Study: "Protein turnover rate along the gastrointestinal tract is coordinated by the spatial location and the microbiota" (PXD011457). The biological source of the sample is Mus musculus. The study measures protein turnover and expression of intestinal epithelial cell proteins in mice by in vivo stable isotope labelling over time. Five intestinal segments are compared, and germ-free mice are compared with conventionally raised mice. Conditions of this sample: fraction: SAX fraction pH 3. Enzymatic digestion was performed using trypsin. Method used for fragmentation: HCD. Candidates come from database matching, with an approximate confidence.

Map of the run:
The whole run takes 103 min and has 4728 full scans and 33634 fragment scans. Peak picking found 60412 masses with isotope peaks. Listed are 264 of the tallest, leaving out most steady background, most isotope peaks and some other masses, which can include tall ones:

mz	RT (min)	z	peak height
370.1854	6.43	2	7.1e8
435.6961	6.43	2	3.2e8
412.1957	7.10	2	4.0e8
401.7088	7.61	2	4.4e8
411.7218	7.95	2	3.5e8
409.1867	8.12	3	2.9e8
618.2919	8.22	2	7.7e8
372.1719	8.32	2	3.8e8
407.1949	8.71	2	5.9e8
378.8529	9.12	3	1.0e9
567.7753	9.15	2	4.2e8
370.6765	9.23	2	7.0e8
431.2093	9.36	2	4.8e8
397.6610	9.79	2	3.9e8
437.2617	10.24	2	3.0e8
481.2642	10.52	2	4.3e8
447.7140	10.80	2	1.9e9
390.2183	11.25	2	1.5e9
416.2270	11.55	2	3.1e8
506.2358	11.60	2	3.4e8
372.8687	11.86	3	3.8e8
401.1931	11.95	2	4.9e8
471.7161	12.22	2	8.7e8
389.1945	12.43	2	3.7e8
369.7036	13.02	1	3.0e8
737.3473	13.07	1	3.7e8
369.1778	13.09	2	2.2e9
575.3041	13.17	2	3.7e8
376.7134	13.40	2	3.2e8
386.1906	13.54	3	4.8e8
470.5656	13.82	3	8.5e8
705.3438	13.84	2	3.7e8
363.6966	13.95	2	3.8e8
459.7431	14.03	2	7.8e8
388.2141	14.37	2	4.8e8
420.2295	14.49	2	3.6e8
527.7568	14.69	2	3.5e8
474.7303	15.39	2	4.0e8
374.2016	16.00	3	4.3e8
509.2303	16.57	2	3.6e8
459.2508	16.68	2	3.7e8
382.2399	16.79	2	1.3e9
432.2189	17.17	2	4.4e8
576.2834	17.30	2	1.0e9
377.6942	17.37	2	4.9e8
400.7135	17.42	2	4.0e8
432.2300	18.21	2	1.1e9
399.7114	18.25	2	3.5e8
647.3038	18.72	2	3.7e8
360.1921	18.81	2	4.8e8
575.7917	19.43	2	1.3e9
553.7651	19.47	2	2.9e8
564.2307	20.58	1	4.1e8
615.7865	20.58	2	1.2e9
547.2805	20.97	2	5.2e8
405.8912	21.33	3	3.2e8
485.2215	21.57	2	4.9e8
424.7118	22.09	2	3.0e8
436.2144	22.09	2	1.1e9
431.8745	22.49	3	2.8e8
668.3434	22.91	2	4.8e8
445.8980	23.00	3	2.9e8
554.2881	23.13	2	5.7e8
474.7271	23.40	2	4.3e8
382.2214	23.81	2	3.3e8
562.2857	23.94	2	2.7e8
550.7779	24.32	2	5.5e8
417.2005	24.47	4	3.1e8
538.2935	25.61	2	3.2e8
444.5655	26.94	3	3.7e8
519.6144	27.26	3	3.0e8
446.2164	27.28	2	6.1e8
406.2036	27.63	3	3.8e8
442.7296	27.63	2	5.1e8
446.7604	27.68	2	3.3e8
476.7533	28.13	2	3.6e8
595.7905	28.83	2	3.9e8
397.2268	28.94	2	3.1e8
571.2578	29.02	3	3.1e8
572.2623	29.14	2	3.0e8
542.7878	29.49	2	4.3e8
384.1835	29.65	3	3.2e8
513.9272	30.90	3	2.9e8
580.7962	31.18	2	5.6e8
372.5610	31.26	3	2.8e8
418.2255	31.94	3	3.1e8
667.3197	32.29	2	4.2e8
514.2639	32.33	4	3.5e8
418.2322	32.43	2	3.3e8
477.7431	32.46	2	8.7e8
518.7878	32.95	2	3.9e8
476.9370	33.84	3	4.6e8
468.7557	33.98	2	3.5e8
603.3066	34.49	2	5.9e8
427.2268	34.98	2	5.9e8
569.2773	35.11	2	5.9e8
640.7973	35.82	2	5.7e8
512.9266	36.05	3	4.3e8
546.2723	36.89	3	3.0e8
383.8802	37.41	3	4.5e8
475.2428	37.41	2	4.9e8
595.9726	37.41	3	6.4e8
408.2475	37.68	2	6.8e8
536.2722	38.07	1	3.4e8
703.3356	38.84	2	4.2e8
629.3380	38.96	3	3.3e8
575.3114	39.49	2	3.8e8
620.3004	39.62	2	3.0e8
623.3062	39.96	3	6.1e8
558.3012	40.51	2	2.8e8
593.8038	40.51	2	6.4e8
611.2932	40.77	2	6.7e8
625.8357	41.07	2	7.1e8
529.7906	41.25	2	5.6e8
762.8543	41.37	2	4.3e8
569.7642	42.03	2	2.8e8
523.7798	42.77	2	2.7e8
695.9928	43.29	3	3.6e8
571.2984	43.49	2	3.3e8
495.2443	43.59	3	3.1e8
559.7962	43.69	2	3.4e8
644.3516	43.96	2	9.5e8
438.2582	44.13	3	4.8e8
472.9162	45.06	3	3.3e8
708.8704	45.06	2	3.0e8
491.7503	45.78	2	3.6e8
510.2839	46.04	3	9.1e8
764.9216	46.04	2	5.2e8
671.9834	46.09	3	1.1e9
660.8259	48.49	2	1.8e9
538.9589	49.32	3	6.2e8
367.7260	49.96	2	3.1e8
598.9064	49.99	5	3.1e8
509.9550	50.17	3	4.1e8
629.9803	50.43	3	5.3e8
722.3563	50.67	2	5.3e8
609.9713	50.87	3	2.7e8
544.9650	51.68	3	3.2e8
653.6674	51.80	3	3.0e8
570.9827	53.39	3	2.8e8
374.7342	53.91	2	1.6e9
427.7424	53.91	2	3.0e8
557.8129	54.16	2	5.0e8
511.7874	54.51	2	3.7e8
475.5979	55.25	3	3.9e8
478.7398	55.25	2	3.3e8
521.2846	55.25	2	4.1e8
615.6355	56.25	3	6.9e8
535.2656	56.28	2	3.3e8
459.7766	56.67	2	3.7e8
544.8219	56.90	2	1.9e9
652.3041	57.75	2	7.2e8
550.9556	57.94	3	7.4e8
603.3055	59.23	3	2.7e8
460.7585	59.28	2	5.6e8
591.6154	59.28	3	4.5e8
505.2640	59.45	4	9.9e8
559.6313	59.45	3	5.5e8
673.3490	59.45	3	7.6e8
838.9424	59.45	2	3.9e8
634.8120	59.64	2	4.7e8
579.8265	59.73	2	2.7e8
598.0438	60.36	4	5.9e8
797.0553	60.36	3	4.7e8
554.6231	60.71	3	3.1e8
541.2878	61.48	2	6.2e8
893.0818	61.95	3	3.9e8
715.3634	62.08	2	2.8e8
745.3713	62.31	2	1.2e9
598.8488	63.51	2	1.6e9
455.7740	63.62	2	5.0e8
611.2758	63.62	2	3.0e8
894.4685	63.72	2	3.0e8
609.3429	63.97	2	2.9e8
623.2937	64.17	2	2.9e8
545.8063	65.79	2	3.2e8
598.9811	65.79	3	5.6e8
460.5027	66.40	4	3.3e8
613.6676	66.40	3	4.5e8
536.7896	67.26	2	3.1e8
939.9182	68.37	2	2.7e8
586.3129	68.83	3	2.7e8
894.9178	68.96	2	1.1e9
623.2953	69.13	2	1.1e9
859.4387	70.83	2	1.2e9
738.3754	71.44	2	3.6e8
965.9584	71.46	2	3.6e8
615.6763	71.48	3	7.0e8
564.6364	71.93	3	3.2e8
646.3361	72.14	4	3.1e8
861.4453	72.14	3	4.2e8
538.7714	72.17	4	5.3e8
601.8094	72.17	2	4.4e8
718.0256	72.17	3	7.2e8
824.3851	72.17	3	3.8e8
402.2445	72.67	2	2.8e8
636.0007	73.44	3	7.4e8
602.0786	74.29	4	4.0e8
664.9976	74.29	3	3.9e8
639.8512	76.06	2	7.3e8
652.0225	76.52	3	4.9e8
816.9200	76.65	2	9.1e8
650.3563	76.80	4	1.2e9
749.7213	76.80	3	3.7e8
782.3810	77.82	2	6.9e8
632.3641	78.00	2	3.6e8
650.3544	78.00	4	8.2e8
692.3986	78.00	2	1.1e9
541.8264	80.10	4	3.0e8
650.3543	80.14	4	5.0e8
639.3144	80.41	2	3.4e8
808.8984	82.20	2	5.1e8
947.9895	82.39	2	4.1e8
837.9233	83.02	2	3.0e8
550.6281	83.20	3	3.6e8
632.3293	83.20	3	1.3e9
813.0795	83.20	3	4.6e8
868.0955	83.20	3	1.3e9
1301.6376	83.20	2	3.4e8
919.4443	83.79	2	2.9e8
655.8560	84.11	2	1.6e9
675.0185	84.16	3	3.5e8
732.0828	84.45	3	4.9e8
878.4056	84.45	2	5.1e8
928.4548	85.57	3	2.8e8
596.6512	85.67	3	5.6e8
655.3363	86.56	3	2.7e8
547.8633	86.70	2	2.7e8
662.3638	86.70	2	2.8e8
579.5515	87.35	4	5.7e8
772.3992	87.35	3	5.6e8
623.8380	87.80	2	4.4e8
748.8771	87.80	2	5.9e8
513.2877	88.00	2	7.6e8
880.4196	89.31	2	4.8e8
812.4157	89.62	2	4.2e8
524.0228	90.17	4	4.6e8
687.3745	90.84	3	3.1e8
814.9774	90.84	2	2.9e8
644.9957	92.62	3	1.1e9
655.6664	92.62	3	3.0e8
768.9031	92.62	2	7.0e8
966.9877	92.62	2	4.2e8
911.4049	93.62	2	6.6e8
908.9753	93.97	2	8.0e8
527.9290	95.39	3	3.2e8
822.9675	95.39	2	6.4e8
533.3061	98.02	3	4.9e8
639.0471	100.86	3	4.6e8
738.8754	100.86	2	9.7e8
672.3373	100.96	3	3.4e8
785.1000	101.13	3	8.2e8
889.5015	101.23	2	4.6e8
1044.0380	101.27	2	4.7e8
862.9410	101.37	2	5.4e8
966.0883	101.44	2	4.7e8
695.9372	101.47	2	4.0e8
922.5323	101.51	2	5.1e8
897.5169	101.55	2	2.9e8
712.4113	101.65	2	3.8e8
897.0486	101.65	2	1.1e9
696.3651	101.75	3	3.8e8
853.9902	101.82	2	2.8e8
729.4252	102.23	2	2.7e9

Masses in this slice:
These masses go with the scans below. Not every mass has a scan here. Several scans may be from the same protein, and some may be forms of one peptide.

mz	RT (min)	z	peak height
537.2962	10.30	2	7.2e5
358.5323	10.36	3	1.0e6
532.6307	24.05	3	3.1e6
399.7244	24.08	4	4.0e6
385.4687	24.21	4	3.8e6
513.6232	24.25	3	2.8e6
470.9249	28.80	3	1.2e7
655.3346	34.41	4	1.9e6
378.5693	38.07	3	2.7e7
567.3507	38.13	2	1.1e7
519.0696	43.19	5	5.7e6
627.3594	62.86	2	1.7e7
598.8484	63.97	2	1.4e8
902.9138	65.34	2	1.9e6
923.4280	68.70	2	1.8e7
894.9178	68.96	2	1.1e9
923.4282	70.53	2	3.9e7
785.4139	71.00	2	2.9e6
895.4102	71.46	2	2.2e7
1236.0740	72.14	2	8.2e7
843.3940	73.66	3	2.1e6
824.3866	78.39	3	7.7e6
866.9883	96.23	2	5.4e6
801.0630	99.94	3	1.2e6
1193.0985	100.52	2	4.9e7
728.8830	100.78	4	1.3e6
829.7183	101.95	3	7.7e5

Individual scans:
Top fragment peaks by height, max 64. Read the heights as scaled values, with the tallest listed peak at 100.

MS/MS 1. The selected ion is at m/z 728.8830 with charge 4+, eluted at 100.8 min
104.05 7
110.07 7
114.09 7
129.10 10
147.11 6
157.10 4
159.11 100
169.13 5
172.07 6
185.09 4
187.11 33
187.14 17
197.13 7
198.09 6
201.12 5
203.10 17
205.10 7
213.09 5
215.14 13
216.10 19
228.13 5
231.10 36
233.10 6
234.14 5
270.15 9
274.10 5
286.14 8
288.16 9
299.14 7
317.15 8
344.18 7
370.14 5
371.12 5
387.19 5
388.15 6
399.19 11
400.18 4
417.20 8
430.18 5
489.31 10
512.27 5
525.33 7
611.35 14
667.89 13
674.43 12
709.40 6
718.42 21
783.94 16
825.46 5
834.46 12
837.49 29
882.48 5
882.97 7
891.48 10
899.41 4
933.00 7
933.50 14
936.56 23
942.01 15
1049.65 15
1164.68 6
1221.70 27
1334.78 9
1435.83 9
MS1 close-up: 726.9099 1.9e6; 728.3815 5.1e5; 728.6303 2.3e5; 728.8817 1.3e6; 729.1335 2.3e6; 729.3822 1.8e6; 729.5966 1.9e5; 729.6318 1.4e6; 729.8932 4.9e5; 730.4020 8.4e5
Identified fragments: {"y1 +K": 147.11, "y2 +S": 234.14, "y4 +RV": 489.31, "y5 +K[+57.0215]": 674.43, "y6 +Y": 837.49, "y7 +V": 936.56, "y8 +I": 1049.65, "y8^2+": 525.33, "y9 +D": 1164.68, "y10 +G": 1221.70, "y10^2+": 611.35, "y11 +L": 1334.78, "y11^2+": 667.89, "y12 +T": 1435.83, "y12^2+": 718.42, "y13^2+ +M": 783.94, "y14^2+ +T": 834.46, "y15^2+ +N": 891.48, "y16^2+ +T": 942.01, "b2 +SV": 187.11, "b3 +T": 288.16, "b4 +E": 417.20, "y1-18": 129.10, "y14-18^2+": 825.46, "y15-18^2+": 882.48, "y15-17^2+": 882.97, "y16-18^2+": 933.00, "y16-17^2+": 933.50, "b3-18": 270.15, "b4-18": 399.19, "b5-18": 512.27, "b9-18": 899.41, "a2": 159.11, "NG internal": 172.07, "TI-28 internal": 187.14, "TI-18 internal": 197.13, "TN-18 internal": 198.09, "VT internal": 201.12, "TE-28 internal": 203.10, "TM-28 internal": 205.10, "TE-18 internal": 213.09, "TI internal": 215.14, "TN internal": 216.10, "LN internal": 228.13, "TE internal": 231.10, "TM internal": 233.10, "GDT internal": 274.10, "LGD internal": 286.14, "TNT-18 internal": 299.14, "TNT internal": 317.15, "TEL internal": 344.18, "GDTI internal": 387.19, "NGDT internal": 388.15, "LNGD internal": 400.18, "imm. M": 104.05}
Interpretation: SVTELNGDTITNTMTLGDIVYK[+57.0215]RVSK (90%)
Protein: Fatty acid-binding protein, liver (Fabp1, P12710)

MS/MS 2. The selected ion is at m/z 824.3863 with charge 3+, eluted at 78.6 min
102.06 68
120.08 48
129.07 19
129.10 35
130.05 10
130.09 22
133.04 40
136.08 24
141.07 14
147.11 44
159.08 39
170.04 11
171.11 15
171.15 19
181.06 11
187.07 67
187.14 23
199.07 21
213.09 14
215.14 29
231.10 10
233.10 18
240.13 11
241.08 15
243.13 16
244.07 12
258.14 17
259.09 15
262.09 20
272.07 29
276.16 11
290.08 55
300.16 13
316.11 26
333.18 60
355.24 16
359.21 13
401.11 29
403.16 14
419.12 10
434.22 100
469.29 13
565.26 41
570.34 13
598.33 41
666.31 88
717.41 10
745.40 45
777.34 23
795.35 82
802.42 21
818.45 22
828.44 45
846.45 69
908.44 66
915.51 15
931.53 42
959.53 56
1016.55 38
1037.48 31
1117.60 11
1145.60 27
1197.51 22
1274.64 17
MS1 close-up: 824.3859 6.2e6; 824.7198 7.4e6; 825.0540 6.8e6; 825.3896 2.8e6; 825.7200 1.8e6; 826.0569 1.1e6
Identified fragments: {"y1 +K": 147.11, "y2 +E": 276.16, "y3 +G": 333.18, "y4 +T": 434.22, "y5 +M": 565.26, "y6 +T": 666.31, "y7 +E": 795.35, "y8 +L": 908.44, "y9 +E": 1037.48, "y10 +C[+57.0215]": 1197.51, "b3 +VVR": 355.24, "b4 +N": 469.29, "b5 +E": 598.33, "b6 +F": 745.40, "b7 +T": 846.45, "b8 +L": 959.53, "b9 +G": 1016.55, "b10 +E": 1145.60, "b11 +E": 1274.64, "y1-18": 129.10, "y1-17": 130.09, "y2-18": 258.14, "y7-18": 777.34, "b7-18": 828.44, "a2": 171.15, "a5": 570.34, "a6": 717.41, "a7": 818.45, "a8": 931.53, "a10": 1117.60, "TG-18 internal": 141.07, "TG internal": 159.08, "LG internal": 171.11, "GE internal": 187.07, "TL-28 internal": 187.14, "ET-18 internal": 213.09, "TL internal": 215.14, "ET internal": 231.10, "TM internal": 233.10, "EE-18 internal": 241.08, "EL internal": 243.13, "EE internal": 259.09, "EC[+57.0215]-28 internal": 262.09, "EC[+57.0215]-18 internal": 272.07, "EC[+57.0215] internal": 290.08, "LGE internal": 300.16, "GEE internal": 316.11, "EEC[+57.0215]-18 internal": 401.11, "C[+57.0215]EL internal": 403.16, "EEC[+57.0215] internal": 419.12, "imm. E": 102.06, "imm. F": 120.08, "imm. C(cam)": 133.04}
Interpretation: VVRNEFTLGEEC[+57.0215]ELETMTGEK (99%)
Protein: Fatty acid-binding protein, liver (Fabp1, P12710)

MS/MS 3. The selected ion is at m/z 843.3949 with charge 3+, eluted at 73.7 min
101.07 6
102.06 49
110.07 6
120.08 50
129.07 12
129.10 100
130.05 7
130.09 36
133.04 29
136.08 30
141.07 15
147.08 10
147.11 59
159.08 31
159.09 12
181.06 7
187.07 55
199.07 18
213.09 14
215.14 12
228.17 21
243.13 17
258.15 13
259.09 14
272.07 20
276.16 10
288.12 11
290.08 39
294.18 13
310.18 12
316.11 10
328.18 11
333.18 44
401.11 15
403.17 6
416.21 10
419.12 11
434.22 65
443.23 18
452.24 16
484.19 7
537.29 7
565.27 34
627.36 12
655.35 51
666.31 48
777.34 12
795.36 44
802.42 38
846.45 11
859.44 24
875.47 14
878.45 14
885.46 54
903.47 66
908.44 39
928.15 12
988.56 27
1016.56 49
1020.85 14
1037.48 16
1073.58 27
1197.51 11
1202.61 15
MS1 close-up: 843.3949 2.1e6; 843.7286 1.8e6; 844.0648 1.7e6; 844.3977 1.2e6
Against scan 2, the neutral mass is about 57.03 Da heavier. Recurring here: that scan's y3, y4, y5, y6, y7, y8, y9 and y10. Moved by the same mass: scan 2's b5 to 655.35, b6 to 802.42, b7 to 903.47, b8 to 1016.56, b9 to 1073.58.
Identified fragments: {"y1 +K": 147.11, "y2 +E": 276.16, "y3 +G": 333.18, "y4 +T": 434.22, "y5 +M": 565.27, "y6 +T": 666.31, "y7 +E": 795.36, "y8 +L": 908.44, "y9 +E": 1037.48, "y10 +C[+57.0215]": 1197.51, "b5": 655.35, "b5^2+": 328.18, "b6 +F": 802.42, "b7 +T": 903.47, "b7^2+": 452.24, "b8 +L": 1016.56, "b9 +G": 1073.58, "b9^2+": 537.29, "b10 +E": 1202.61, "y1-17": 130.09, "y2-18": 258.15, "y4-18": 416.21, "y7-18": 777.34, "b7-18": 885.46, "b7-18^2+": 443.23, "a1": 129.10, "a2": 228.17, "a5": 627.36, "a7": 875.47, "a8": 988.56, "TG-18 internal": 141.07, "TG internal": 159.08, "GE internal": 187.07, "TL internal": 215.14, "EL internal": 243.13, "EE internal": 259.09, "EC[+57.0215]-18 internal": 272.07, "TGE internal": 288.12, "EC[+57.0215] internal": 290.08, "GEE internal": 316.11, "EEC[+57.0215]-18 internal": 401.11, "C[+57.0215]EL internal": 403.17, "EEC[+57.0215] internal": 419.12, "imm. E": 102.06, "imm. F": 120.08, "imm. C(cam)": 133.04}
Interpretation: [+57.0215]-VVRNEFTLGEEC[+57.0215]ELETMTGEK (70%)
Protein: Fatty acid-binding protein, liver (Fabp1, P12710), if the peptide is right

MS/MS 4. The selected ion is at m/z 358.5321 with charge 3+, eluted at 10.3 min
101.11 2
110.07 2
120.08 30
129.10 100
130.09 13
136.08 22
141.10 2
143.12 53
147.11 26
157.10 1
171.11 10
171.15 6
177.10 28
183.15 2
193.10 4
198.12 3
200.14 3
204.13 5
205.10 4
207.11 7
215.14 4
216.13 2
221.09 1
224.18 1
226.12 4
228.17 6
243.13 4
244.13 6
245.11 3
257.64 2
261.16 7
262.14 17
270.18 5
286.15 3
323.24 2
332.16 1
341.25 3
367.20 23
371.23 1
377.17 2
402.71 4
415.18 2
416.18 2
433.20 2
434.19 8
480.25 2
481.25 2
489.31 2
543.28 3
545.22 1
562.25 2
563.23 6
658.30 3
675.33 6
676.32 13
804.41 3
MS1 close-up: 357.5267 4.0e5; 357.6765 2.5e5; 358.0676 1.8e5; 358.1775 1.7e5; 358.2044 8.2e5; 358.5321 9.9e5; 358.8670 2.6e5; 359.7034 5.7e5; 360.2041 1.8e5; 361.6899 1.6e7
Identified fragments: {"y1 +K": 147.11, "y2 +N[+0.9840]": 262.14, "y3 +D": 377.17, "y4 +G": 434.19, "y5 +E": 563.23, "y6 +L": 676.32, "y7 +K": 804.41, "y7^2+": 402.71, "b2 +AV": 171.11, "b3 +V": 270.18, "y1-18": 129.10, "y1-17": 130.09, "y2-18": 244.13, "y2-17": 245.11, "y4-18": 416.18, "y5-18": 545.22, "y6-18": 658.30, "a2": 143.12, "VKL internal": 341.25, "KLE internal": 371.23, "LEGD internal": 415.18, "imm. K": 101.11}
Interpretation: AVVKLEGDN[+0.9840]K (99%)
Protein: Fatty acid-binding protein, liver (Fabp1, P12710)

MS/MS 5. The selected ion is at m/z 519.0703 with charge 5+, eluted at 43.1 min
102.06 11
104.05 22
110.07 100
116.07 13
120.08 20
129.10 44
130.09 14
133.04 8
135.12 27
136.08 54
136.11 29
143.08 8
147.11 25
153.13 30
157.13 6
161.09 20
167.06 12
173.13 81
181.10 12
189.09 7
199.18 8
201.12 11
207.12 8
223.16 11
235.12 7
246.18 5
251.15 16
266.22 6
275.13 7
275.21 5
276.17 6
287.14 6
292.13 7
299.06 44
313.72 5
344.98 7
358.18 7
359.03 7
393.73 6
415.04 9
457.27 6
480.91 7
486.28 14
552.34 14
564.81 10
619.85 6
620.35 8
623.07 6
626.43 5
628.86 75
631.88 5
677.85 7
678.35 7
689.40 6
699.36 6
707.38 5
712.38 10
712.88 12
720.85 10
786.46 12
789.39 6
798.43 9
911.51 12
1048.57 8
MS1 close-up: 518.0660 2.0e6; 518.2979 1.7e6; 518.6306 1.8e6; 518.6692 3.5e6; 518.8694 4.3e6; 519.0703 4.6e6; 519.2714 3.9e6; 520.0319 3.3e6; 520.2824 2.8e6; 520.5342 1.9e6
Identified fragments: none
Interpretation: not identified

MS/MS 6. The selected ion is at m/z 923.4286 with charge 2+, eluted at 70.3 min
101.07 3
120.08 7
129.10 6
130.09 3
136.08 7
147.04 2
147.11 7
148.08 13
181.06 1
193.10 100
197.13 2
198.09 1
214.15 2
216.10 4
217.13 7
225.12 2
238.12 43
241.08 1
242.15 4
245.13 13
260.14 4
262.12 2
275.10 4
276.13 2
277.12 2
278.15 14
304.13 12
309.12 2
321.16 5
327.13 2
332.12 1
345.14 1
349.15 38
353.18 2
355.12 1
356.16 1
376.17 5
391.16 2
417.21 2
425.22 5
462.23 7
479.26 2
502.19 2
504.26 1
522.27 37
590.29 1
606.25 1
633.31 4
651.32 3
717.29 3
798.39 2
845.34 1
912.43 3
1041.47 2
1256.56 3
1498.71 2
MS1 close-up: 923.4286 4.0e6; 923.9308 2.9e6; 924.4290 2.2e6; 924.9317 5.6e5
Identified fragments: {"y1 +K": 147.11, "y2 +M": 278.15, "y3 +F": 425.22, "y4 +P": 522.27, "y5 +E": 651.32, "y6 +F": 798.39, "y7 +N": 912.43, "y8 +E": 1041.47, "y10 +SQ": 1256.56, "b2 +[+57.0215]-YQ": 349.15, "b3 +L": 462.23, "b4 +Q": 590.29, "y1-18": 129.10, "y1-17": 130.09, "y2-18": 260.14, "y4-18": 504.26, "y5-18": 633.31, "b2-17": 332.12, "a1": 193.10, "a2": 321.16, "QS-18 internal": 198.09, "QL-28 internal": 214.15, "QS internal": 216.10, "PF-28 internal": 217.13, "QL internal": 242.15, "PF internal": 245.13, "NF internal": 262.12, "FE internal": 277.12, "SQE-18 internal": 327.13, "SQE internal": 345.14, "PFM internal": 376.17, "ENF internal": 391.16, "imm. Q": 101.07, "imm. F": 120.08, "imm. Y": 136.08}
Interpretation: [+57.0215]-YQLQSQENFEPFMK (75%)
Protein: Fatty acid-binding protein, liver (Fabp1, P12710), if the peptide is right

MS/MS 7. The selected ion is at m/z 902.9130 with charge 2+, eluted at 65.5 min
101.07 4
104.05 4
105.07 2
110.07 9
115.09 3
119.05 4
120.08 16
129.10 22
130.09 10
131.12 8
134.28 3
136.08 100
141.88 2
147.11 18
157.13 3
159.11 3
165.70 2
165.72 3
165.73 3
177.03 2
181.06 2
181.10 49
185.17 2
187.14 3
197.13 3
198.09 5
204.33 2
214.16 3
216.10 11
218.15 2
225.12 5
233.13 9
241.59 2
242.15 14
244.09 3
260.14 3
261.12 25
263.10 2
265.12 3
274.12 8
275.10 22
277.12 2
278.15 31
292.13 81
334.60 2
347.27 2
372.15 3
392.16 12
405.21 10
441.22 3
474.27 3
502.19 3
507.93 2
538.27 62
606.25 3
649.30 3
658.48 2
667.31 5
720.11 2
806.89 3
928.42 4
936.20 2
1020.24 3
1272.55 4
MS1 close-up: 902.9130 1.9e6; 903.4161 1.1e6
Identified fragments: {"y1 +K": 147.11, "y3 +FM[+15.9949]": 441.22, "y4 +P": 538.27, "y5 +E": 667.31, "y7 +NF": 928.42, "y10 +SQE": 1272.55, "b2 +YQ": 292.13, "b3 +L": 405.21, "y1-18": 129.10, "y1-17": 130.09, "y2-17": 277.12, "y4-64": 474.27, "y5-18": 649.30, "b2-18": 274.12, "b2-17": 275.10, "QS-18 internal": 198.09, "QL-28 internal": 214.16, "QS internal": 216.10, "QL internal": 242.15, "EN internal": 244.09, "QEN internal": 372.15, "PFM[+15.9949] internal": 392.16, "imm. Q": 101.07, "imm. M": 104.05, "imm. F": 120.08, "imm. Y": 136.08}
Interpretation: YQLQSQENFEPFM[+15.9949]K (98%)
Protein: Fatty acid-binding protein, liver (Fabp1, P12710)

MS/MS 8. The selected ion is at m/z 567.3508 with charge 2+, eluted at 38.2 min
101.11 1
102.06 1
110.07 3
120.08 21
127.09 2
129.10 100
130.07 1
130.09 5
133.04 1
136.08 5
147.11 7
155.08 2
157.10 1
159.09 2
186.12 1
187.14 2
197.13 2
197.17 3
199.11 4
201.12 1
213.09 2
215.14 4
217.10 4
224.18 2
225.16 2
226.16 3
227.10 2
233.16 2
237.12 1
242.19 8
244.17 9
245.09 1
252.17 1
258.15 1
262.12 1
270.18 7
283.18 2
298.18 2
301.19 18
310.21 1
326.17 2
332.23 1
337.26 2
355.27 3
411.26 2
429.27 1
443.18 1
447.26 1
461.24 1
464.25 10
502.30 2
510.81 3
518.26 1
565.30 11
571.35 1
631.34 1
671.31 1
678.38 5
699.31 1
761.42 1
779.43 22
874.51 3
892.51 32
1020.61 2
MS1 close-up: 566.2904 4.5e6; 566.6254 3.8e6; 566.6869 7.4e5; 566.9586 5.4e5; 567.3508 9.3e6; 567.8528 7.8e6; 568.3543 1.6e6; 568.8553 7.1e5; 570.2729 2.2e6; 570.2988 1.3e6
Identified fragments: {"y1 +K": 147.11, "y2 +P": 244.17, "y3 +G": 301.19, "y4 +Y": 464.25, "y5 +T": 565.30, "y6 +I": 678.38, "y7 +T": 779.43, "y8 +L": 892.51, "y9 +K": 1020.61, "y9^2+": 510.81, "b2 +IK": 242.19, "b3 +L": 355.27, "y1-18": 129.10, "y1-17": 130.09, "y2-18": 226.16, "y3-18": 283.18, "y7-18": 761.42, "y8-18": 874.51, "y9-17^2+": 502.30, "b2-18": 224.18, "b2-17": 225.16, "b3-18": 337.26, "GP-28 internal": 127.09, "GP internal": 155.08, "LT-28 internal": 187.14, "LT-18 internal": 197.13, "LT internal": 215.14, "LTIT internal": 429.27, "imm. K": 101.11, "imm. Y": 136.08}
Interpretation: IKLTITYGPK (99%)
Protein: Fatty acid-binding protein, liver (Fabp1, P12710)

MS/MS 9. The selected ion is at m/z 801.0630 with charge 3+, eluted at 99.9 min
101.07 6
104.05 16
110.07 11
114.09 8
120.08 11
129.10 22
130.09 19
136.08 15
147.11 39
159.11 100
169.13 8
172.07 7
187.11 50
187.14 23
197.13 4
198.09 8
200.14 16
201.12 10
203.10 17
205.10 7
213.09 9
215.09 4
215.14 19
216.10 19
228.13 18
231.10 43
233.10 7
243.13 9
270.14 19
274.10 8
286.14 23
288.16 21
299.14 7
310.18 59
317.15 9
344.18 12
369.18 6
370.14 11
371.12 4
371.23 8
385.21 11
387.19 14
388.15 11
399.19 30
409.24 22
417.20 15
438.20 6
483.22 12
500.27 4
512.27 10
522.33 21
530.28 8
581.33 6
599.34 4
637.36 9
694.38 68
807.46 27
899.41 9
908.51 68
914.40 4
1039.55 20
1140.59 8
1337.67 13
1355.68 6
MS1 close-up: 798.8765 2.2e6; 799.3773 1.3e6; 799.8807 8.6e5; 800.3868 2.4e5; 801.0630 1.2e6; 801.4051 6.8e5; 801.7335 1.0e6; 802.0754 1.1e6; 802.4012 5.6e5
Against scan 1, this peptide measures about 511.34 Da lighter. Shared peaks include scan 1's b2, b3, b4 and y1.
Identified fragments: {"y1 +K": 147.11, "y2 +Y": 310.18, "y3 +V": 409.24, "y4 +I": 522.33, "y5 +D": 637.36, "y6 +G": 694.38, "y7 +L": 807.46, "y8 +T": 908.51, "b2 +SV": 187.11, "b3 +T": 288.16, "b4 +E": 417.20, "b5 +L": 530.28, "y1-18": 129.10, "y1-17": 130.09, "b3-18": 270.14, "b4-18": 399.19, "b5-18": 512.27, "b9-18": 899.41, "a2": 159.11, "NG internal": 172.07, "TI-28 internal": 187.14, "TI-18 internal": 197.13, "TN-18 internal": 198.09, "LN-28 internal": 200.14, "VT internal": 201.12, "TE-28 internal": 203.10, "TE-18 internal": 213.09, "TI internal": 215.14, "TN internal": 216.10, "LN internal": 228.13, "TE internal": 231.10, "EL internal": 243.13, "GDT internal": 274.10, "LGD internal": 286.14, "TNT-18 internal": 299.14, "TNT internal": 317.15, "TEL internal": 344.18, "GDIV internal": 385.21, "GDTI internal": 387.19, "NGDT internal": 388.15, "imm. M": 104.05, "imm. Y": 136.08}
Interpretation: SVTELNGDTITNTM[+15.9949]TLGDIVYK (99%)
Protein: Fatty acid-binding protein, liver (Fabp1, P12710)

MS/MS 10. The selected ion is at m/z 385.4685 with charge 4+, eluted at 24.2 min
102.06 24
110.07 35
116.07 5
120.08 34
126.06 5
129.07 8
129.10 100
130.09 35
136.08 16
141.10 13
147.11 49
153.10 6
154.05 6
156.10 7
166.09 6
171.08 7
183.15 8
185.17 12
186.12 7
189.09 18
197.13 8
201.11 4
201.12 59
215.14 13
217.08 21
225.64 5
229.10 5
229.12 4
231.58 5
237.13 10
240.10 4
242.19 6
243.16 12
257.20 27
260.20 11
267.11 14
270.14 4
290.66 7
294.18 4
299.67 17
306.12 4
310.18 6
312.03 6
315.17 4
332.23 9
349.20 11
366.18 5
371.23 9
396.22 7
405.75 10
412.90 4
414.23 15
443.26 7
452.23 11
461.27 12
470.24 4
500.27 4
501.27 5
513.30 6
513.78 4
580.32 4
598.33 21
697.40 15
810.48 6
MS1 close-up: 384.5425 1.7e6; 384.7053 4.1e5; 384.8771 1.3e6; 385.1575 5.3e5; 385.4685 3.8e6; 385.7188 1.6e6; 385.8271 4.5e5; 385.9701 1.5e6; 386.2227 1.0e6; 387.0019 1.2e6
Identified fragments: {"y1 +K": 147.11, "y3 +GK": 332.23, "y4 +E": 461.27, "y5 +H": 598.33, "y5^2+": 299.67, "y6 +V": 697.40, "y6^2+": 349.20, "y7 +I": 810.48, "y7^2+": 405.75, "y9^2+ +SE": 513.78, "b2 +DI": 229.12, "b4 +KG": 414.23, "b5 +V": 513.30, "y1-18": 129.10, "y1-17": 130.09, "y2-18": 257.20, "y4-18": 443.26, "y5-18": 580.32, "y5-18^2+": 290.66, "b4-18": 396.22, "a2": 201.12, "KG internal": 186.12, "SE-28 internal": 189.09, "SE internal": 217.08, "VH internal": 237.13, "IK internal": 242.19, "HE internal": 267.11, "EGK internal": 315.17, "VHE internal": 366.18, "HEGK internal": 452.23, "imm. E": 102.06, "imm. H": 110.07}
Interpretation: DIKGVSEIVHEGKK (99%)
Protein: Fatty acid-binding protein, liver (Fabp1, P12710)

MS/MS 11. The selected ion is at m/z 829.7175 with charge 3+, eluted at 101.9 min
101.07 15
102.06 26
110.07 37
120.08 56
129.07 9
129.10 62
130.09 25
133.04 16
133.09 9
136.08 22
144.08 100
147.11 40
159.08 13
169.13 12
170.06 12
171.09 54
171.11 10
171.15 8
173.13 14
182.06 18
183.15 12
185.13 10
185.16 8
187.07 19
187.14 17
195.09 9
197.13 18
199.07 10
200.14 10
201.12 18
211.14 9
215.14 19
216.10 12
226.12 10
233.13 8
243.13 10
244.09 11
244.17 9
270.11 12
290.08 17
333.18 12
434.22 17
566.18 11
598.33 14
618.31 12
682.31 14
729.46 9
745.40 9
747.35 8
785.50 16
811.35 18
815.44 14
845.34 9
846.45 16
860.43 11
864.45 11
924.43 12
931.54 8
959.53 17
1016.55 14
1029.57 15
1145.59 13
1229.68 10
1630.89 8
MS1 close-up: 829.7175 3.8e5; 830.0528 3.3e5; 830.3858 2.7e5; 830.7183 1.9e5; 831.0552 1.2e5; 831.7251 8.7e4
Against scan 2, the neutral mass is about 15.99 Da heavier. Recurring here: that scan's b6, b7, b8, b9, b10, y1, y3 and y4. Moved by the same mass: that scan's y6 to 682.31, y7 to 811.35, y8 to 924.43.
Identified fragments: {"y1 +K": 147.11, "y3 +GE": 333.18, "y4 +T": 434.22, "y6 +TM[+15.9949]": 682.31, "y7 +E": 811.35, "y8 +L": 924.43, "b5": 598.33, "b6 +F": 745.40, "b7 +T": 846.45, "b8 +L": 959.53, "b9 +G": 1016.55, "b10 +E": 1145.59, "y1-18": 129.10, "y1-17": 130.09, "y6-64": 618.31, "y7-64": 747.35, "y8-64": 860.43, "a2": 171.15, "a8": 931.54, "imm. E": 102.06, "imm. F": 120.08, "imm. C(cam)": 133.04}
Interpretation: VVRNEFTLGEEC[+57.0215]ELETM[+15.9949]TGEK (99%)
Protein: Fatty acid-binding protein, liver (Fabp1, P12710)

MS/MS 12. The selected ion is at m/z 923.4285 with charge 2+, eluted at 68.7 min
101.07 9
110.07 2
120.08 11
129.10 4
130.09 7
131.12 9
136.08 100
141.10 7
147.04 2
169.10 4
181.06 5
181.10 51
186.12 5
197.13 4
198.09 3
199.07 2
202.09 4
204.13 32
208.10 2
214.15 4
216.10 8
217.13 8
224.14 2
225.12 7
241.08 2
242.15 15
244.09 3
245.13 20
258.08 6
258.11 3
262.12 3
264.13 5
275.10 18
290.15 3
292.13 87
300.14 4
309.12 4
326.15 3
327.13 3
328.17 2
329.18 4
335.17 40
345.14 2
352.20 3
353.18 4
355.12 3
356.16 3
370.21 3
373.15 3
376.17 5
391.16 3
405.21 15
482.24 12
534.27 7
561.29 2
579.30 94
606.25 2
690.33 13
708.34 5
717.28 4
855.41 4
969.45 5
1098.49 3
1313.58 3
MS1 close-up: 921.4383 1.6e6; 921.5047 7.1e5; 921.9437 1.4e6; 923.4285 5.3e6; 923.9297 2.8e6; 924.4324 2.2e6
Against scan 7, this peptide measures about 41.03 Da heavier. Shared peaks include that scan's b2 and b3. Shifted by that mass: scan 7's y3 to 482.24, y4 to 579.30, y5 to 708.34, y7 to 969.45, y10 to 1313.58.
Identified fragments: {"y1 +K[+57.0215]": 204.13, "y2 +M": 335.17, "y3 +F": 482.24, "y4 +P": 579.30, "y5 +E": 708.34, "y6 +F": 855.41, "y7 +N": 969.45, "y8 +E": 1098.49, "y10 +SQ": 1313.58, "b2 +YQ": 292.13, "b3 +L": 405.21, "y1-18": 186.12, "y4-18": 561.29, "y5-18": 690.33, "b2-17": 275.10, "a2": 264.13, "QS-18 internal": 198.09, "QL-28 internal": 214.15, "QS internal": 216.10, "PF-28 internal": 217.13, "QL internal": 242.15, "EN internal": 244.09, "PF internal": 245.13, "QE internal": 258.11, "NF internal": 262.12, "SQE-18 internal": 327.13, "LQS internal": 329.18, "SQE internal": 345.14, "QLQ internal": 370.21, "ENF-18 internal": 373.15, "PFM internal": 376.17, "ENF internal": 391.16, "imm. Q": 101.07, "imm. F": 120.08, "imm. Y": 136.08}
Interpretation: YQLQSQENFEPFMK[+57.0215] (65%); else YQLQSQENFEPFM[+57.0215]K (10%)
The doubt is over which residue is modified.
Protein: Fatty acid-binding protein, liver (Fabp1, P12710), if the peptide is right

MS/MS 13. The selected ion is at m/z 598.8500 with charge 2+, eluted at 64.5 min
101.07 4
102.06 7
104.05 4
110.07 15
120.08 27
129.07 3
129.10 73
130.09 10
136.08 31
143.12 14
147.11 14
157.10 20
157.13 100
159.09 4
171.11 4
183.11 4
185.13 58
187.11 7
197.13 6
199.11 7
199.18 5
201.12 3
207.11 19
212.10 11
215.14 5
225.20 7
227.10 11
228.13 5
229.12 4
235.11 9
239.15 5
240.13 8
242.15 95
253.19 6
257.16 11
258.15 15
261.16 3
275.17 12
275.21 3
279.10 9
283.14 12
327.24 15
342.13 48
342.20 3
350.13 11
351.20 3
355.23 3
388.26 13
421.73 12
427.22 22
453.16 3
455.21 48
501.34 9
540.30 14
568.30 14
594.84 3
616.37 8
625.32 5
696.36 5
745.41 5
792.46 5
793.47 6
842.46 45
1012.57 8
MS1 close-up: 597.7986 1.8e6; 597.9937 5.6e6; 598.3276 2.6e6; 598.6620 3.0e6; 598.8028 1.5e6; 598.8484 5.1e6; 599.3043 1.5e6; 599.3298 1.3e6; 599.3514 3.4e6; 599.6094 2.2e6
Identified fragments: {"y1 +K": 147.11, "y2 +Q": 275.17, "y3 +I": 388.26, "y4 +L": 501.34, "y5 +D": 616.37, "y6 +E": 745.41, "y7 +P": 842.46, "y7^2+": 421.73, "y9 +GL": 1012.57, "b2 +AI": 185.13, "b3 +G": 242.15, "b4 +L": 355.23, "b7 +PED": 696.36, "y1-18": 129.10, "y1-17": 130.09, "y2-18": 257.16, "y2-17": 258.15, "a2": 157.13, "a4": 327.24, "IG-28 internal": 143.12, "IG internal": 171.11, "PE-28 internal": 199.11, "DL-28 internal": 201.12, "PE internal": 227.10, "DL internal": 229.12, "PED internal": 342.13, "DLI internal": 342.20, "LPED internal": 455.21, "PEDLI internal": 568.30, "imm. Q": 101.07, "imm. E": 102.06}
Interpretation: AIGLPEDLIQK (99%)
Protein: Fatty acid-binding protein, liver (Fabp1, P12710)

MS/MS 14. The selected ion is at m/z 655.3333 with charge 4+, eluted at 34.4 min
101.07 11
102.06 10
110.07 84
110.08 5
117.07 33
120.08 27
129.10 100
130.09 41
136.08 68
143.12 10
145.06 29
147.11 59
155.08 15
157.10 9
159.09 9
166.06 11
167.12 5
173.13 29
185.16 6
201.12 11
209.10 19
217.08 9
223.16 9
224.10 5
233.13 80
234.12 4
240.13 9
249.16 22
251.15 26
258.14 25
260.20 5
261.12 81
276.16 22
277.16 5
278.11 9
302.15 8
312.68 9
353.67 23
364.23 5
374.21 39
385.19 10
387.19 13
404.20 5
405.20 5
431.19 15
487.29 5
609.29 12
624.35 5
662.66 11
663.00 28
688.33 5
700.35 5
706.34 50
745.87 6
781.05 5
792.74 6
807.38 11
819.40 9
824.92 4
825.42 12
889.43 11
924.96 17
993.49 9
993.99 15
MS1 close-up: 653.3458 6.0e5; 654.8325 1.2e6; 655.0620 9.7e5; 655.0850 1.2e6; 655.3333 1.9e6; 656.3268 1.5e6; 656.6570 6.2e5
Identified fragments: {"y1 +K": 147.11, "y2 +E": 276.16, "y3 +E": 405.20, "y5 +GF": 609.29, "y6 +P": 706.34, "y6^2+": 353.67, "y7 +T": 807.38, "y7^2+": 404.20, "y15^2+": 824.92, "y16^2+ +E": 889.43, "y17^2+ +A": 924.96, "y18^2+ +H": 993.49, "y18^3+": 662.66, "y19^3+ +I": 700.35, "b2 +GS": 145.06, "b22^3+": 781.05, "y1-18": 129.10, "y1-17": 130.09, "y2-18": 258.14, "y3-18": 387.19, "y6-18": 688.33, "b3-18": 224.10, "a2": 117.07, "PG internal": 155.08, "VT-28 internal": 173.13, "VT internal": 201.12, "HA internal": 209.10, "IH-28 internal": 223.16, "PY-28 internal": 233.13, "YI-28 internal": 249.16, "IH internal": 251.15, "PY internal": 261.12, "YI internal": 277.16, "PGF internal": 302.15, "IIH internal": 364.23, "PYI internal": 374.21, "PGFE internal": 431.19, "PYII internal": 487.29, "PYIIH internal": 624.35, "imm. E": 102.06, "imm. H": 110.07, "imm. F": 120.08, "imm. Y": 136.08, "y18^3+ isotope": 663.00, "y15^2+ isotope": 825.42, "y18^2+ isotope": 993.99}
Interpretation: GSPYIIHAEGNERGTKVTPGFEEK via the M+2 peak (99%)
Protein: Malonate--CoA ligase ACSF3, mitochondrial (Acsf3, Q3URE1)

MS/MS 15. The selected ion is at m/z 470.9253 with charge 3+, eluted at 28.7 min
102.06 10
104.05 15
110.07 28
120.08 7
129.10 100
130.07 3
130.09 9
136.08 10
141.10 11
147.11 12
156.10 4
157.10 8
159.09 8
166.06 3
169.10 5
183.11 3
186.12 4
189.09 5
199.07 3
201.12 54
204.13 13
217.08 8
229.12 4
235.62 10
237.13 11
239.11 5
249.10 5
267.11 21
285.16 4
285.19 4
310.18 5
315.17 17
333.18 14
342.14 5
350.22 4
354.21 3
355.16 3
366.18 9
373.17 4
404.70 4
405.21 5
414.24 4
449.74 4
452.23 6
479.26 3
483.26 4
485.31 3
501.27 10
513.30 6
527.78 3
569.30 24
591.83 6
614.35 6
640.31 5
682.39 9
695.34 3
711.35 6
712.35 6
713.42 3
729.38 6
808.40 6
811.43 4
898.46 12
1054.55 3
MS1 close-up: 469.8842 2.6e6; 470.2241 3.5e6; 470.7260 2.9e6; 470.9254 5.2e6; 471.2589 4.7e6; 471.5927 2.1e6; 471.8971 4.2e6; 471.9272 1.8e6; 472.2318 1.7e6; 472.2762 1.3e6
Against scan 10, the neutral mass is about 128.09 Da lighter. Shared peaks include that scan's b2, b4, b5 and y1. Moved by the same mass, divided by the ion's charge: that scan's y3 to 204.13 (y2 here), y4 to 333.18 (y3 here), y5^2+ to 235.62 (y4^2+ here), y6 to 569.30 (y5 here), y6^2+ to 285.16 (y5^2+ here).
Identified fragments: {"y1 +K": 147.11, "y2 +G": 204.13, "y3 +E": 333.18, "y4^2+ +H": 235.62, "y5 +V": 569.30, "y5^2+": 285.16, "y6 +I": 682.39, "y7 +E": 811.43, "y8 +S": 898.46, "y8^2+": 449.74, "y10 +GV": 1054.55, "y10^2+": 527.78, "y11^2+ +K": 591.83, "b2 +DI": 229.12, "b4 +KG": 414.24, "b5 +V": 513.30, "b7 +SE": 729.38, "y1-18": 129.10, "y1-17": 130.09, "y2-18": 186.12, "y3-18": 315.17, "y4-18": 452.23, "b7-17": 712.35, "a2": 201.12, "a5": 485.31, "GV internal": 157.10, "SE-28 internal": 189.09, "SE-18 internal": 199.07, "SE internal": 217.08, "VH internal": 237.13, "HE-28 internal": 239.11, "HE-18 internal": 249.10, "HE internal": 267.11, "KGV internal": 285.19, "IVH internal": 350.22, "VHE internal": 366.18, "GVSE internal": 373.17, "EIVH internal": 479.26, "imm. E": 102.06, "imm. H": 110.07}
Interpretation: DIKGVSEIVHEGK (99%)
Protein: Fatty acid-binding protein, liver (Fabp1, P12710)

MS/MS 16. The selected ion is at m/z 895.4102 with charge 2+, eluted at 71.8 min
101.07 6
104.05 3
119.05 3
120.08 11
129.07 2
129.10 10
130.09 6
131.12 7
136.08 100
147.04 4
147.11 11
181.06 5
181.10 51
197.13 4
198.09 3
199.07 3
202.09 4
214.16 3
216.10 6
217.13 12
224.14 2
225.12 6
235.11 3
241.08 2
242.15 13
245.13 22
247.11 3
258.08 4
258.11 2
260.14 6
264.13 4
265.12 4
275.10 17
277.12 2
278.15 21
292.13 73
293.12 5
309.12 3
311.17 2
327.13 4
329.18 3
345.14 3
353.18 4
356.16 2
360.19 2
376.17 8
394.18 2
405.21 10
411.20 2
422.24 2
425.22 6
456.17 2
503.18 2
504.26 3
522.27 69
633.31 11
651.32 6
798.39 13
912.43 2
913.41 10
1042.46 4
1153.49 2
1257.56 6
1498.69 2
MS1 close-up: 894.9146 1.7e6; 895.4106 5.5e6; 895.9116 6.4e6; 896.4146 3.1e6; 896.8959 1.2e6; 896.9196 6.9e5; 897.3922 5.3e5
Compared with scan 7, the neutral mass is about 15.01 Da lighter. The peaks in common include scan 7's b2, b3 and y1. Shifted by that mass: scan 7's y7 to 913.41, y10 to 1257.56.
Identified fragments: {"y1 +K": 147.11, "y2 +M": 278.15, "y3 +F": 425.22, "y4 +P": 522.27, "y5 +E": 651.32, "y6 +F": 798.39, "y7 +N[+0.9840]": 913.41, "y8 +E": 1042.46, "y10 +SQ": 1257.56, "y12 +LQ": 1498.69, "b2 +YQ": 292.13, "b3 +L": 405.21, "y1-18": 129.10, "y1-17": 130.09, "y2-18": 260.14, "y4-18": 504.26, "y5-18": 633.31, "y9-17": 1153.49, "b2-17": 275.10, "a2": 264.13, "QS-18 internal": 198.09, "QL-28 internal": 214.16, "QS internal": 216.10, "PF-28 internal": 217.13, "QL internal": 242.15, "PF internal": 245.13, "QE internal": 258.11, "FE internal": 277.12, "LQS-18 internal": 311.17, "SQE-18 internal": 327.13, "LQS internal": 329.18, "SQE internal": 345.14, "PFM internal": 376.17, "imm. Q": 101.07, "imm. M": 104.05, "imm. F": 120.08, "imm. Y": 136.08}
Interpretation: YQLQSQEN[+0.9840]FEPFMK (99%)
Protein: Fatty acid-binding protein, liver (Fabp1, P12710)

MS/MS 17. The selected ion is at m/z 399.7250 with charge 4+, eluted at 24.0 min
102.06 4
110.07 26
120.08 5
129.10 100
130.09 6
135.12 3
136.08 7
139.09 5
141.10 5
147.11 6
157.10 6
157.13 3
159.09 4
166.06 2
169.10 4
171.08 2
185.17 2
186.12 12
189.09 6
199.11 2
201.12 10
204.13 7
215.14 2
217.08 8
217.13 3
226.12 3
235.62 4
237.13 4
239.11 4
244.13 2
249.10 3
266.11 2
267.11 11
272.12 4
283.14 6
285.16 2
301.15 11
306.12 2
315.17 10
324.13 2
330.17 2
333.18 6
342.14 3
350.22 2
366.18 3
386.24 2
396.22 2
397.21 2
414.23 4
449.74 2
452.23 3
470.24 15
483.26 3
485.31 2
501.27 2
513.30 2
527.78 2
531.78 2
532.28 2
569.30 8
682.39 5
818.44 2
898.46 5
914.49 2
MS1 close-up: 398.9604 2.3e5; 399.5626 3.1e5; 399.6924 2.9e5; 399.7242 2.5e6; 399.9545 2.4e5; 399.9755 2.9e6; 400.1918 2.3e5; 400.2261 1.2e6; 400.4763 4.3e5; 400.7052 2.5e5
Compared with scan 15, the neutral mass is about 185.12 Da heavier. Shared peaks include scan 15's y3, y4^2+, y5, y5^2+, y6, y8, y8^2+ and y10^2+. Shifted by that mass: scan 15's b2 to 414.23 (b4 here), b7 to 914.49 (b9 here).
Identified fragments: {"y1 +K": 147.11, "y2 +G": 204.13, "y3 +E": 333.18, "y4 +H": 470.24, "y4^2+": 235.62, "y5 +V": 569.30, "y5^2+": 285.16, "y6 +I": 682.39, "y8 +SE": 898.46, "y8^2+": 449.74, "y10^2+ +GV": 527.78, "b2 +GK": 186.12, "b3 +D": 301.15, "b4 +I": 414.23, "b9": 914.49, "y1-18": 129.10, "y1-17": 130.09, "y3-18": 315.17, "y4-18": 452.23, "b2-17": 169.10, "b3-18": 283.14, "b4-18": 396.22, "b4-17^2+": 199.11, "a4": 386.24, "GVS-18 internal": 226.12, "GVS internal": 244.13, "HEG-18 internal": 306.12, "HEG internal": 324.13, "SEI internal": 330.17, "IVH internal": 350.22, "VHE internal": 366.18, "KDIK internal": 485.31, "imm. E": 102.06, "imm. H": 110.07}
Interpretation: GKDIKGVSEIVHEGK (99%)
Protein: Fatty acid-binding protein, liver (Fabp1, P12710)

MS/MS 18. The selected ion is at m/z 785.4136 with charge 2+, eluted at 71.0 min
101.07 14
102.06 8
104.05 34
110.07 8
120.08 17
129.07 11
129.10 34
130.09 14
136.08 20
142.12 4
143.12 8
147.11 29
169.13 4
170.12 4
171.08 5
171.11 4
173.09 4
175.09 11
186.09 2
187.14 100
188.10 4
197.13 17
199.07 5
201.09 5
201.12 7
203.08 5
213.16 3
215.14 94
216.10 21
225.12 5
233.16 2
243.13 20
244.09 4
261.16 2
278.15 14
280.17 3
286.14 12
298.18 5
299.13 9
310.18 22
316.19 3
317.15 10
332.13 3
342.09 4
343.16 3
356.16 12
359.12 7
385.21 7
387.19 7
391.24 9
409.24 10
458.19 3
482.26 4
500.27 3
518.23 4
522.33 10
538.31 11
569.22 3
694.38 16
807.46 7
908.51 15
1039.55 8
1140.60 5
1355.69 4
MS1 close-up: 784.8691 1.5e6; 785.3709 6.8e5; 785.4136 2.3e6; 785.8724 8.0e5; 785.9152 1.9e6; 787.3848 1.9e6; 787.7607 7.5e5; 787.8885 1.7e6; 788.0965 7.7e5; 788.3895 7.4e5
Relative to scan 9, this peptide measures about 831.35 Da lighter. Recurring here: that scan's y1, y2, y3, y4, y6, y7 and y8.
Identified fragments: {"y1 +K": 147.11, "y2 +Y": 310.18, "y3 +V": 409.24, "y4 +I": 522.33, "y6 +GD": 694.38, "y7 +L": 807.46, "y8 +T": 908.51, "y9 +M": 1039.55, "y10 +T": 1140.60, "y12 +TN": 1355.69, "b2 +TI": 215.14, "b3 +T": 316.19, "y1-18": 129.10, "y1-17": 130.09, "y3-18": 391.24, "b2-18": 197.13, "b3-18": 298.18, "a2": 187.14, "LG-28 internal": 143.12, "LG internal": 171.11, "TN-28 internal": 188.10, "IV internal": 213.16, "TN internal": 216.10, "LGD internal": 286.14, "TNT-18 internal": 299.13, "TNT internal": 317.15, "GDIV internal": 385.21, "TLGD internal": 387.19, "imm. M": 104.05, "imm. Y": 136.08}
Interpretation: TITNTMTLGDIVYK (99%)
Protein: Fatty acid-binding protein, liver (Fabp1, P12710)

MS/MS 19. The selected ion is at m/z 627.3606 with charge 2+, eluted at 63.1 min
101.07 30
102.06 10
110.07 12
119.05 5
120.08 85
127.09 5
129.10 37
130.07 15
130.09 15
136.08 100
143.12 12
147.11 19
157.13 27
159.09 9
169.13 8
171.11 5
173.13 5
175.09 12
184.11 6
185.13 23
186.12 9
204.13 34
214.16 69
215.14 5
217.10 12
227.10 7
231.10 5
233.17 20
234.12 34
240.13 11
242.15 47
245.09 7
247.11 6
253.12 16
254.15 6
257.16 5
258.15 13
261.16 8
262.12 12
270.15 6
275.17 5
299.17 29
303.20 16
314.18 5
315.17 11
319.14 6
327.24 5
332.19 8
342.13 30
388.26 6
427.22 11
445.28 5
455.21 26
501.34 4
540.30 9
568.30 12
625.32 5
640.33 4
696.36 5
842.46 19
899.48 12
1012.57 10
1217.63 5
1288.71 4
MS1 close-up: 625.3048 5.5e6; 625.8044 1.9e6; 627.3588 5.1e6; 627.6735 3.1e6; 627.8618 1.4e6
Relative to scan 13, the neutral mass is about 57.02 Da heavier. The peaks in common include scan 13's y1, y2, y3, y4, y7 and y9. Moved by the same mass: that scan's b2 to 242.15, b3 to 299.17.
Identified fragments: {"y1 +K": 147.11, "y2 +Q": 275.17, "y3 +I": 388.26, "y4 +L": 501.34, "y7 +PED": 842.46, "y9 +GL": 1012.57, "b2 +[+57.0215]-AI": 242.15, "b3 +G": 299.17, "y1-18": 129.10, "y1-17": 130.09, "y2-18": 257.16, "y2-17": 258.15, "a1": 101.07, "a2": 214.16, "PED internal": 342.13, "LPED internal": 455.21, "PEDLI internal": 568.30, "PEDLIQ internal": 696.36, "imm. E": 102.06}
Interpretation: [+57.0215]-AIGLPEDLIQK (55%); else AIGLPED[+57.0215]LIQK (5%)
The doubt is over which residue is modified.
Protein: Fatty acid-binding protein, liver (Fabp1, P12710), if the peptide is right

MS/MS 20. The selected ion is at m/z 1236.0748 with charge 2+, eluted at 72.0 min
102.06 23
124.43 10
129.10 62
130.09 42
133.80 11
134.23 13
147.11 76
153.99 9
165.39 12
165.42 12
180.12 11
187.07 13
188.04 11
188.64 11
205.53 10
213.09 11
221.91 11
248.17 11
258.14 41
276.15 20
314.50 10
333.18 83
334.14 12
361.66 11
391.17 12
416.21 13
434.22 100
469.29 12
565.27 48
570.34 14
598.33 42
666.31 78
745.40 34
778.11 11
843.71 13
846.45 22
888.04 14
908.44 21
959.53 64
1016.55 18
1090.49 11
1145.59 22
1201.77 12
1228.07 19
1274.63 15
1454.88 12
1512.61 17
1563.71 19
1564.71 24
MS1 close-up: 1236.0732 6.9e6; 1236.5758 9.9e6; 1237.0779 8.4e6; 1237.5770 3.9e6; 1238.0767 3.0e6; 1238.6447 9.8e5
The same neutral mass as scan 2, in a different charge state, but 7 min earlier. The peaks in common include that scan's b11, y1, y2, y3, y4, y5, y6 and y8.
Identified fragments: {"y1 +K": 147.11, "y2 +E": 276.15, "y3 +G": 333.18, "y4 +T": 434.22, "y5 +M": 565.27, "y6 +T": 666.31, "y8 +LE": 908.44, "y13": 1512.61, "b4": 469.29, "b5 +E": 598.33, "b6 +F": 745.40, "b7 +T": 846.45, "b8 +L": 959.53, "b9 +G": 1016.55, "b10 +E": 1145.59, "b11 +E": 1274.63, "b13 +C[+57.0215]E": 1563.71, "y1-18": 129.10, "y1-17": 130.09, "y2-18": 258.14, "y4-18": 416.21, "a5": 570.34, "GE internal": 187.07, "TMT internal": 334.14, "TMTG internal": 391.17, "imm. E": 102.06, "b13 isotope": 1564.71}
Interpretation: VVRNEFTLGEEC[+57.0215]ELETMTGEK (99%)
Protein: Fatty acid-binding protein, liver (Fabp1, P12710)

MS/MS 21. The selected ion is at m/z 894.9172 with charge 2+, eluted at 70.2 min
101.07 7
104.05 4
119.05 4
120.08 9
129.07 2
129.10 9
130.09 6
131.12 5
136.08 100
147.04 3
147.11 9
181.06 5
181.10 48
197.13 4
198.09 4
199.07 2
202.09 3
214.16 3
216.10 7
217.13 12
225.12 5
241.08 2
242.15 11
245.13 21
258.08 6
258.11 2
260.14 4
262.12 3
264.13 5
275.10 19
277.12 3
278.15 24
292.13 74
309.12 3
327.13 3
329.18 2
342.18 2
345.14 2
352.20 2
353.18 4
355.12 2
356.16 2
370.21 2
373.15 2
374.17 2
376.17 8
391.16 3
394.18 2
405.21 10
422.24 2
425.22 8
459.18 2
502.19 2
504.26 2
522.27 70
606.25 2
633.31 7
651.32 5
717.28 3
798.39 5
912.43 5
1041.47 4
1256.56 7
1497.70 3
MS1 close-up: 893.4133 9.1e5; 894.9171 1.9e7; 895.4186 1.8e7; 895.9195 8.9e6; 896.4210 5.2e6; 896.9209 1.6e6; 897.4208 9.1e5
Compared with scan 16, the neutral mass is about 0.99 Da lighter. Recurring here: that scan's b2, b3, y1, y2, y3, y4, y5 and y6. Shifted by that mass: that scan's y7 to 912.43, y8 to 1041.47, y10 to 1256.56, y12 to 1497.70.
Identified fragments: {"y1 +K": 147.11, "y2 +M": 278.15, "y3 +F": 425.22, "y4 +P": 522.27, "y5 +E": 651.32, "y6 +F": 798.39, "y7 +N": 912.43, "y8 +E": 1041.47, "y10 +SQ": 1256.56, "y12 +LQ": 1497.70, "b2 +YQ": 292.13, "b3 +L": 405.21, "y1-18": 129.10, "y1-17": 130.09, "y2-18": 260.14, "y4-18": 504.26, "y5-18": 633.31, "b2-17": 275.10, "a2": 264.13, "QS-18 internal": 198.09, "QL-28 internal": 214.16, "QS internal": 216.10, "PF-28 internal": 217.13, "QL internal": 242.15, "PF internal": 245.13, "QE internal": 258.11, "NF internal": 262.12, "FE internal": 277.12, "SQE-18 internal": 327.13, "LQS internal": 329.18, "SQE internal": 345.14, "FEP-18 internal": 356.16, "QLQ internal": 370.21, "ENF-18 internal": 373.15, "FEP internal": 374.17, "PFM internal": 376.17, "ENF internal": 391.16, "SQEN internal": 459.18, "imm. Q": 101.07, "imm. M": 104.05, "imm. F": 120.08, "imm. Y": 136.08}
Interpretation: YQLQSQENFEPFMK (99%)
Protein: Fatty acid-binding protein, liver (Fabp1, P12710)

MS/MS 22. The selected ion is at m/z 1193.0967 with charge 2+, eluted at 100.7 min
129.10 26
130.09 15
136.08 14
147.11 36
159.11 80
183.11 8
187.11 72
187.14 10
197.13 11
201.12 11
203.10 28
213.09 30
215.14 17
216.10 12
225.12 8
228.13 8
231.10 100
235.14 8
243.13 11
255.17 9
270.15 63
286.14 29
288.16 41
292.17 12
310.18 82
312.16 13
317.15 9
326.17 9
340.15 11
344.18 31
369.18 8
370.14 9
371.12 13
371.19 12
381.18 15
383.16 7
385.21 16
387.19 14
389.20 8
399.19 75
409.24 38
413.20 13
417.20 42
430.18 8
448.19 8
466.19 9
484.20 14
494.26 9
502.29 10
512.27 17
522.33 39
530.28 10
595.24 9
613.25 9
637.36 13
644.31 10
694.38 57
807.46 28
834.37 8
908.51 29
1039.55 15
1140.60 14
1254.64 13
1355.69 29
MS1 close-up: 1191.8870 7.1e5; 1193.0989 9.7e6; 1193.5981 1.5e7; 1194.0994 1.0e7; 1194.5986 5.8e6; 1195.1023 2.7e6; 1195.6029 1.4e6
Relative to scan 9, the neutral mass is about 15.99 Da lighter. Shared peaks include scan 9's y1, y2, y3, y4, y5, y6, y7 and y8.
Identified fragments: {"y1 +K": 147.11, "y2 +Y": 310.18, "y3 +V": 409.24, "y4 +I": 522.33, "y5 +D": 637.36, "y6 +G": 694.38, "y7 +L": 807.46, "y8 +T": 908.51, "y9 +M": 1039.55, "y10 +T": 1140.60, "y11 +N": 1254.64, "y12 +T": 1355.69, "b2 +SV": 187.11, "b3 +T": 288.16, "b4 +E": 417.20, "b5 +L": 530.28, "y1-18": 129.10, "y1-17": 130.09, "y2-18": 292.17, "b3-18": 270.15, "b4-18": 399.19, "b5-18": 512.27, "a2": 159.11, "a4": 389.20, "a5": 502.29, "VT-18 internal": 183.11, "TI-28 internal": 187.14, "TI-18 internal": 197.13, "VT internal": 201.12, "TE-28 internal": 203.10, "TE-18 internal": 213.09, "TI internal": 215.14, "TN internal": 216.10, "EL-18 internal": 225.12, "LN internal": 228.13, "TE internal": 231.10, "EL internal": 243.13, "LGD internal": 286.14, "TNT internal": 317.15, "TEL-18 internal": 326.17, "TEL internal": 344.18, "GDIV internal": 385.21, "GDTI internal": 387.19, "TNTM internal": 448.19, "imm. Y": 136.08}
Interpretation: SVTELNGDTITNTMTLGDIVYK (99%)
Protein: Fatty acid-binding protein, liver (Fabp1, P12710)

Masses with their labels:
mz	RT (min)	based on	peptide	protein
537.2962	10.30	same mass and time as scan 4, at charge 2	AVVKLEGDN[+0.9840]K	Fabp1
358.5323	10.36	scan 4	AVVKLEGDN[+0.9840]K	Fabp1
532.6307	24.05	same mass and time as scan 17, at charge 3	GKDIKGVSEIVHEGK	Fabp1
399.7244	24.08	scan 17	GKDIKGVSEIVHEGK	Fabp1
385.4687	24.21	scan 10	DIKGVSEIVHEGKK	Fabp1
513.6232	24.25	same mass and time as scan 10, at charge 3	DIKGVSEIVHEGKK	Fabp1
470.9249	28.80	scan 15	DIKGVSEIVHEGK	Fabp1
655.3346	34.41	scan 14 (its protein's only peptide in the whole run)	GSPYIIHAEGNERGTKVTPGFEEK via the M+2 peak	Acsf3 (rests on one peptide)
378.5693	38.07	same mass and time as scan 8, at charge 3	IKLTITYGPK	Fabp1
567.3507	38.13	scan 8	IKLTITYGPK	Fabp1
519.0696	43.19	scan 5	no label	-
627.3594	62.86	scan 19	[+57.0215]-AIGLPEDLIQK (uncertain)	Fabp1, if the peptide is right
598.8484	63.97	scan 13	AIGLPEDLIQK	Fabp1
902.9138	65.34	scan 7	YQLQSQENFEPFM[+15.9949]K	Fabp1
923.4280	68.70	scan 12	YQLQSQENFEPFMK[+57.0215] (uncertain)	Fabp1, if the peptide is right
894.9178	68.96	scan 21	YQLQSQENFEPFMK	Fabp1
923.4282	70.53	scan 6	[+57.0215]-YQLQSQENFEPFMK (uncertain)	Fabp1, if the peptide is right
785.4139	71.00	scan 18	TITNTMTLGDIVYK	Fabp1
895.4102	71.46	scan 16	YQLQSQEN[+0.9840]FEPFMK	Fabp1
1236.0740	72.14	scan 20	VVRNEFTLGEEC[+57.0215]ELETMTGEK	Fabp1
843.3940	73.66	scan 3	[+57.0215]-VVRNEFTLGEEC[+57.0215]ELETMTGEK (uncertain)	Fabp1, if the peptide is right
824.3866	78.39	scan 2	VVRNEFTLGEEC[+57.0215]ELETMTGEK	Fabp1
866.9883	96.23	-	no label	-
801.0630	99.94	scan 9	SVTELNGDTITNTM[+15.9949]TLGDIVYK	Fabp1
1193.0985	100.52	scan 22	SVTELNGDTITNTMTLGDIVYK	Fabp1
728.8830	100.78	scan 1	SVTELNGDTITNTMTLGDIVYK[+57.0215]RVSK	Fabp1
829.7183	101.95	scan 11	VVRNEFTLGEEC[+57.0215]ELETM[+15.9949]TGEK	Fabp1

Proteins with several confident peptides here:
- Scans 1, 2, 4, 7, 8, 9, 10, 11, 13, 15, 16, 17, 18, 20, 21 and 22: 11 peptides of Fatty acid-binding protein, liver (Fabp1, P12710). These scans cover residues 7-78, 81-90 and 100-125 of its 127 residues. Scans 3, 6, 12 and 19 may belong here too.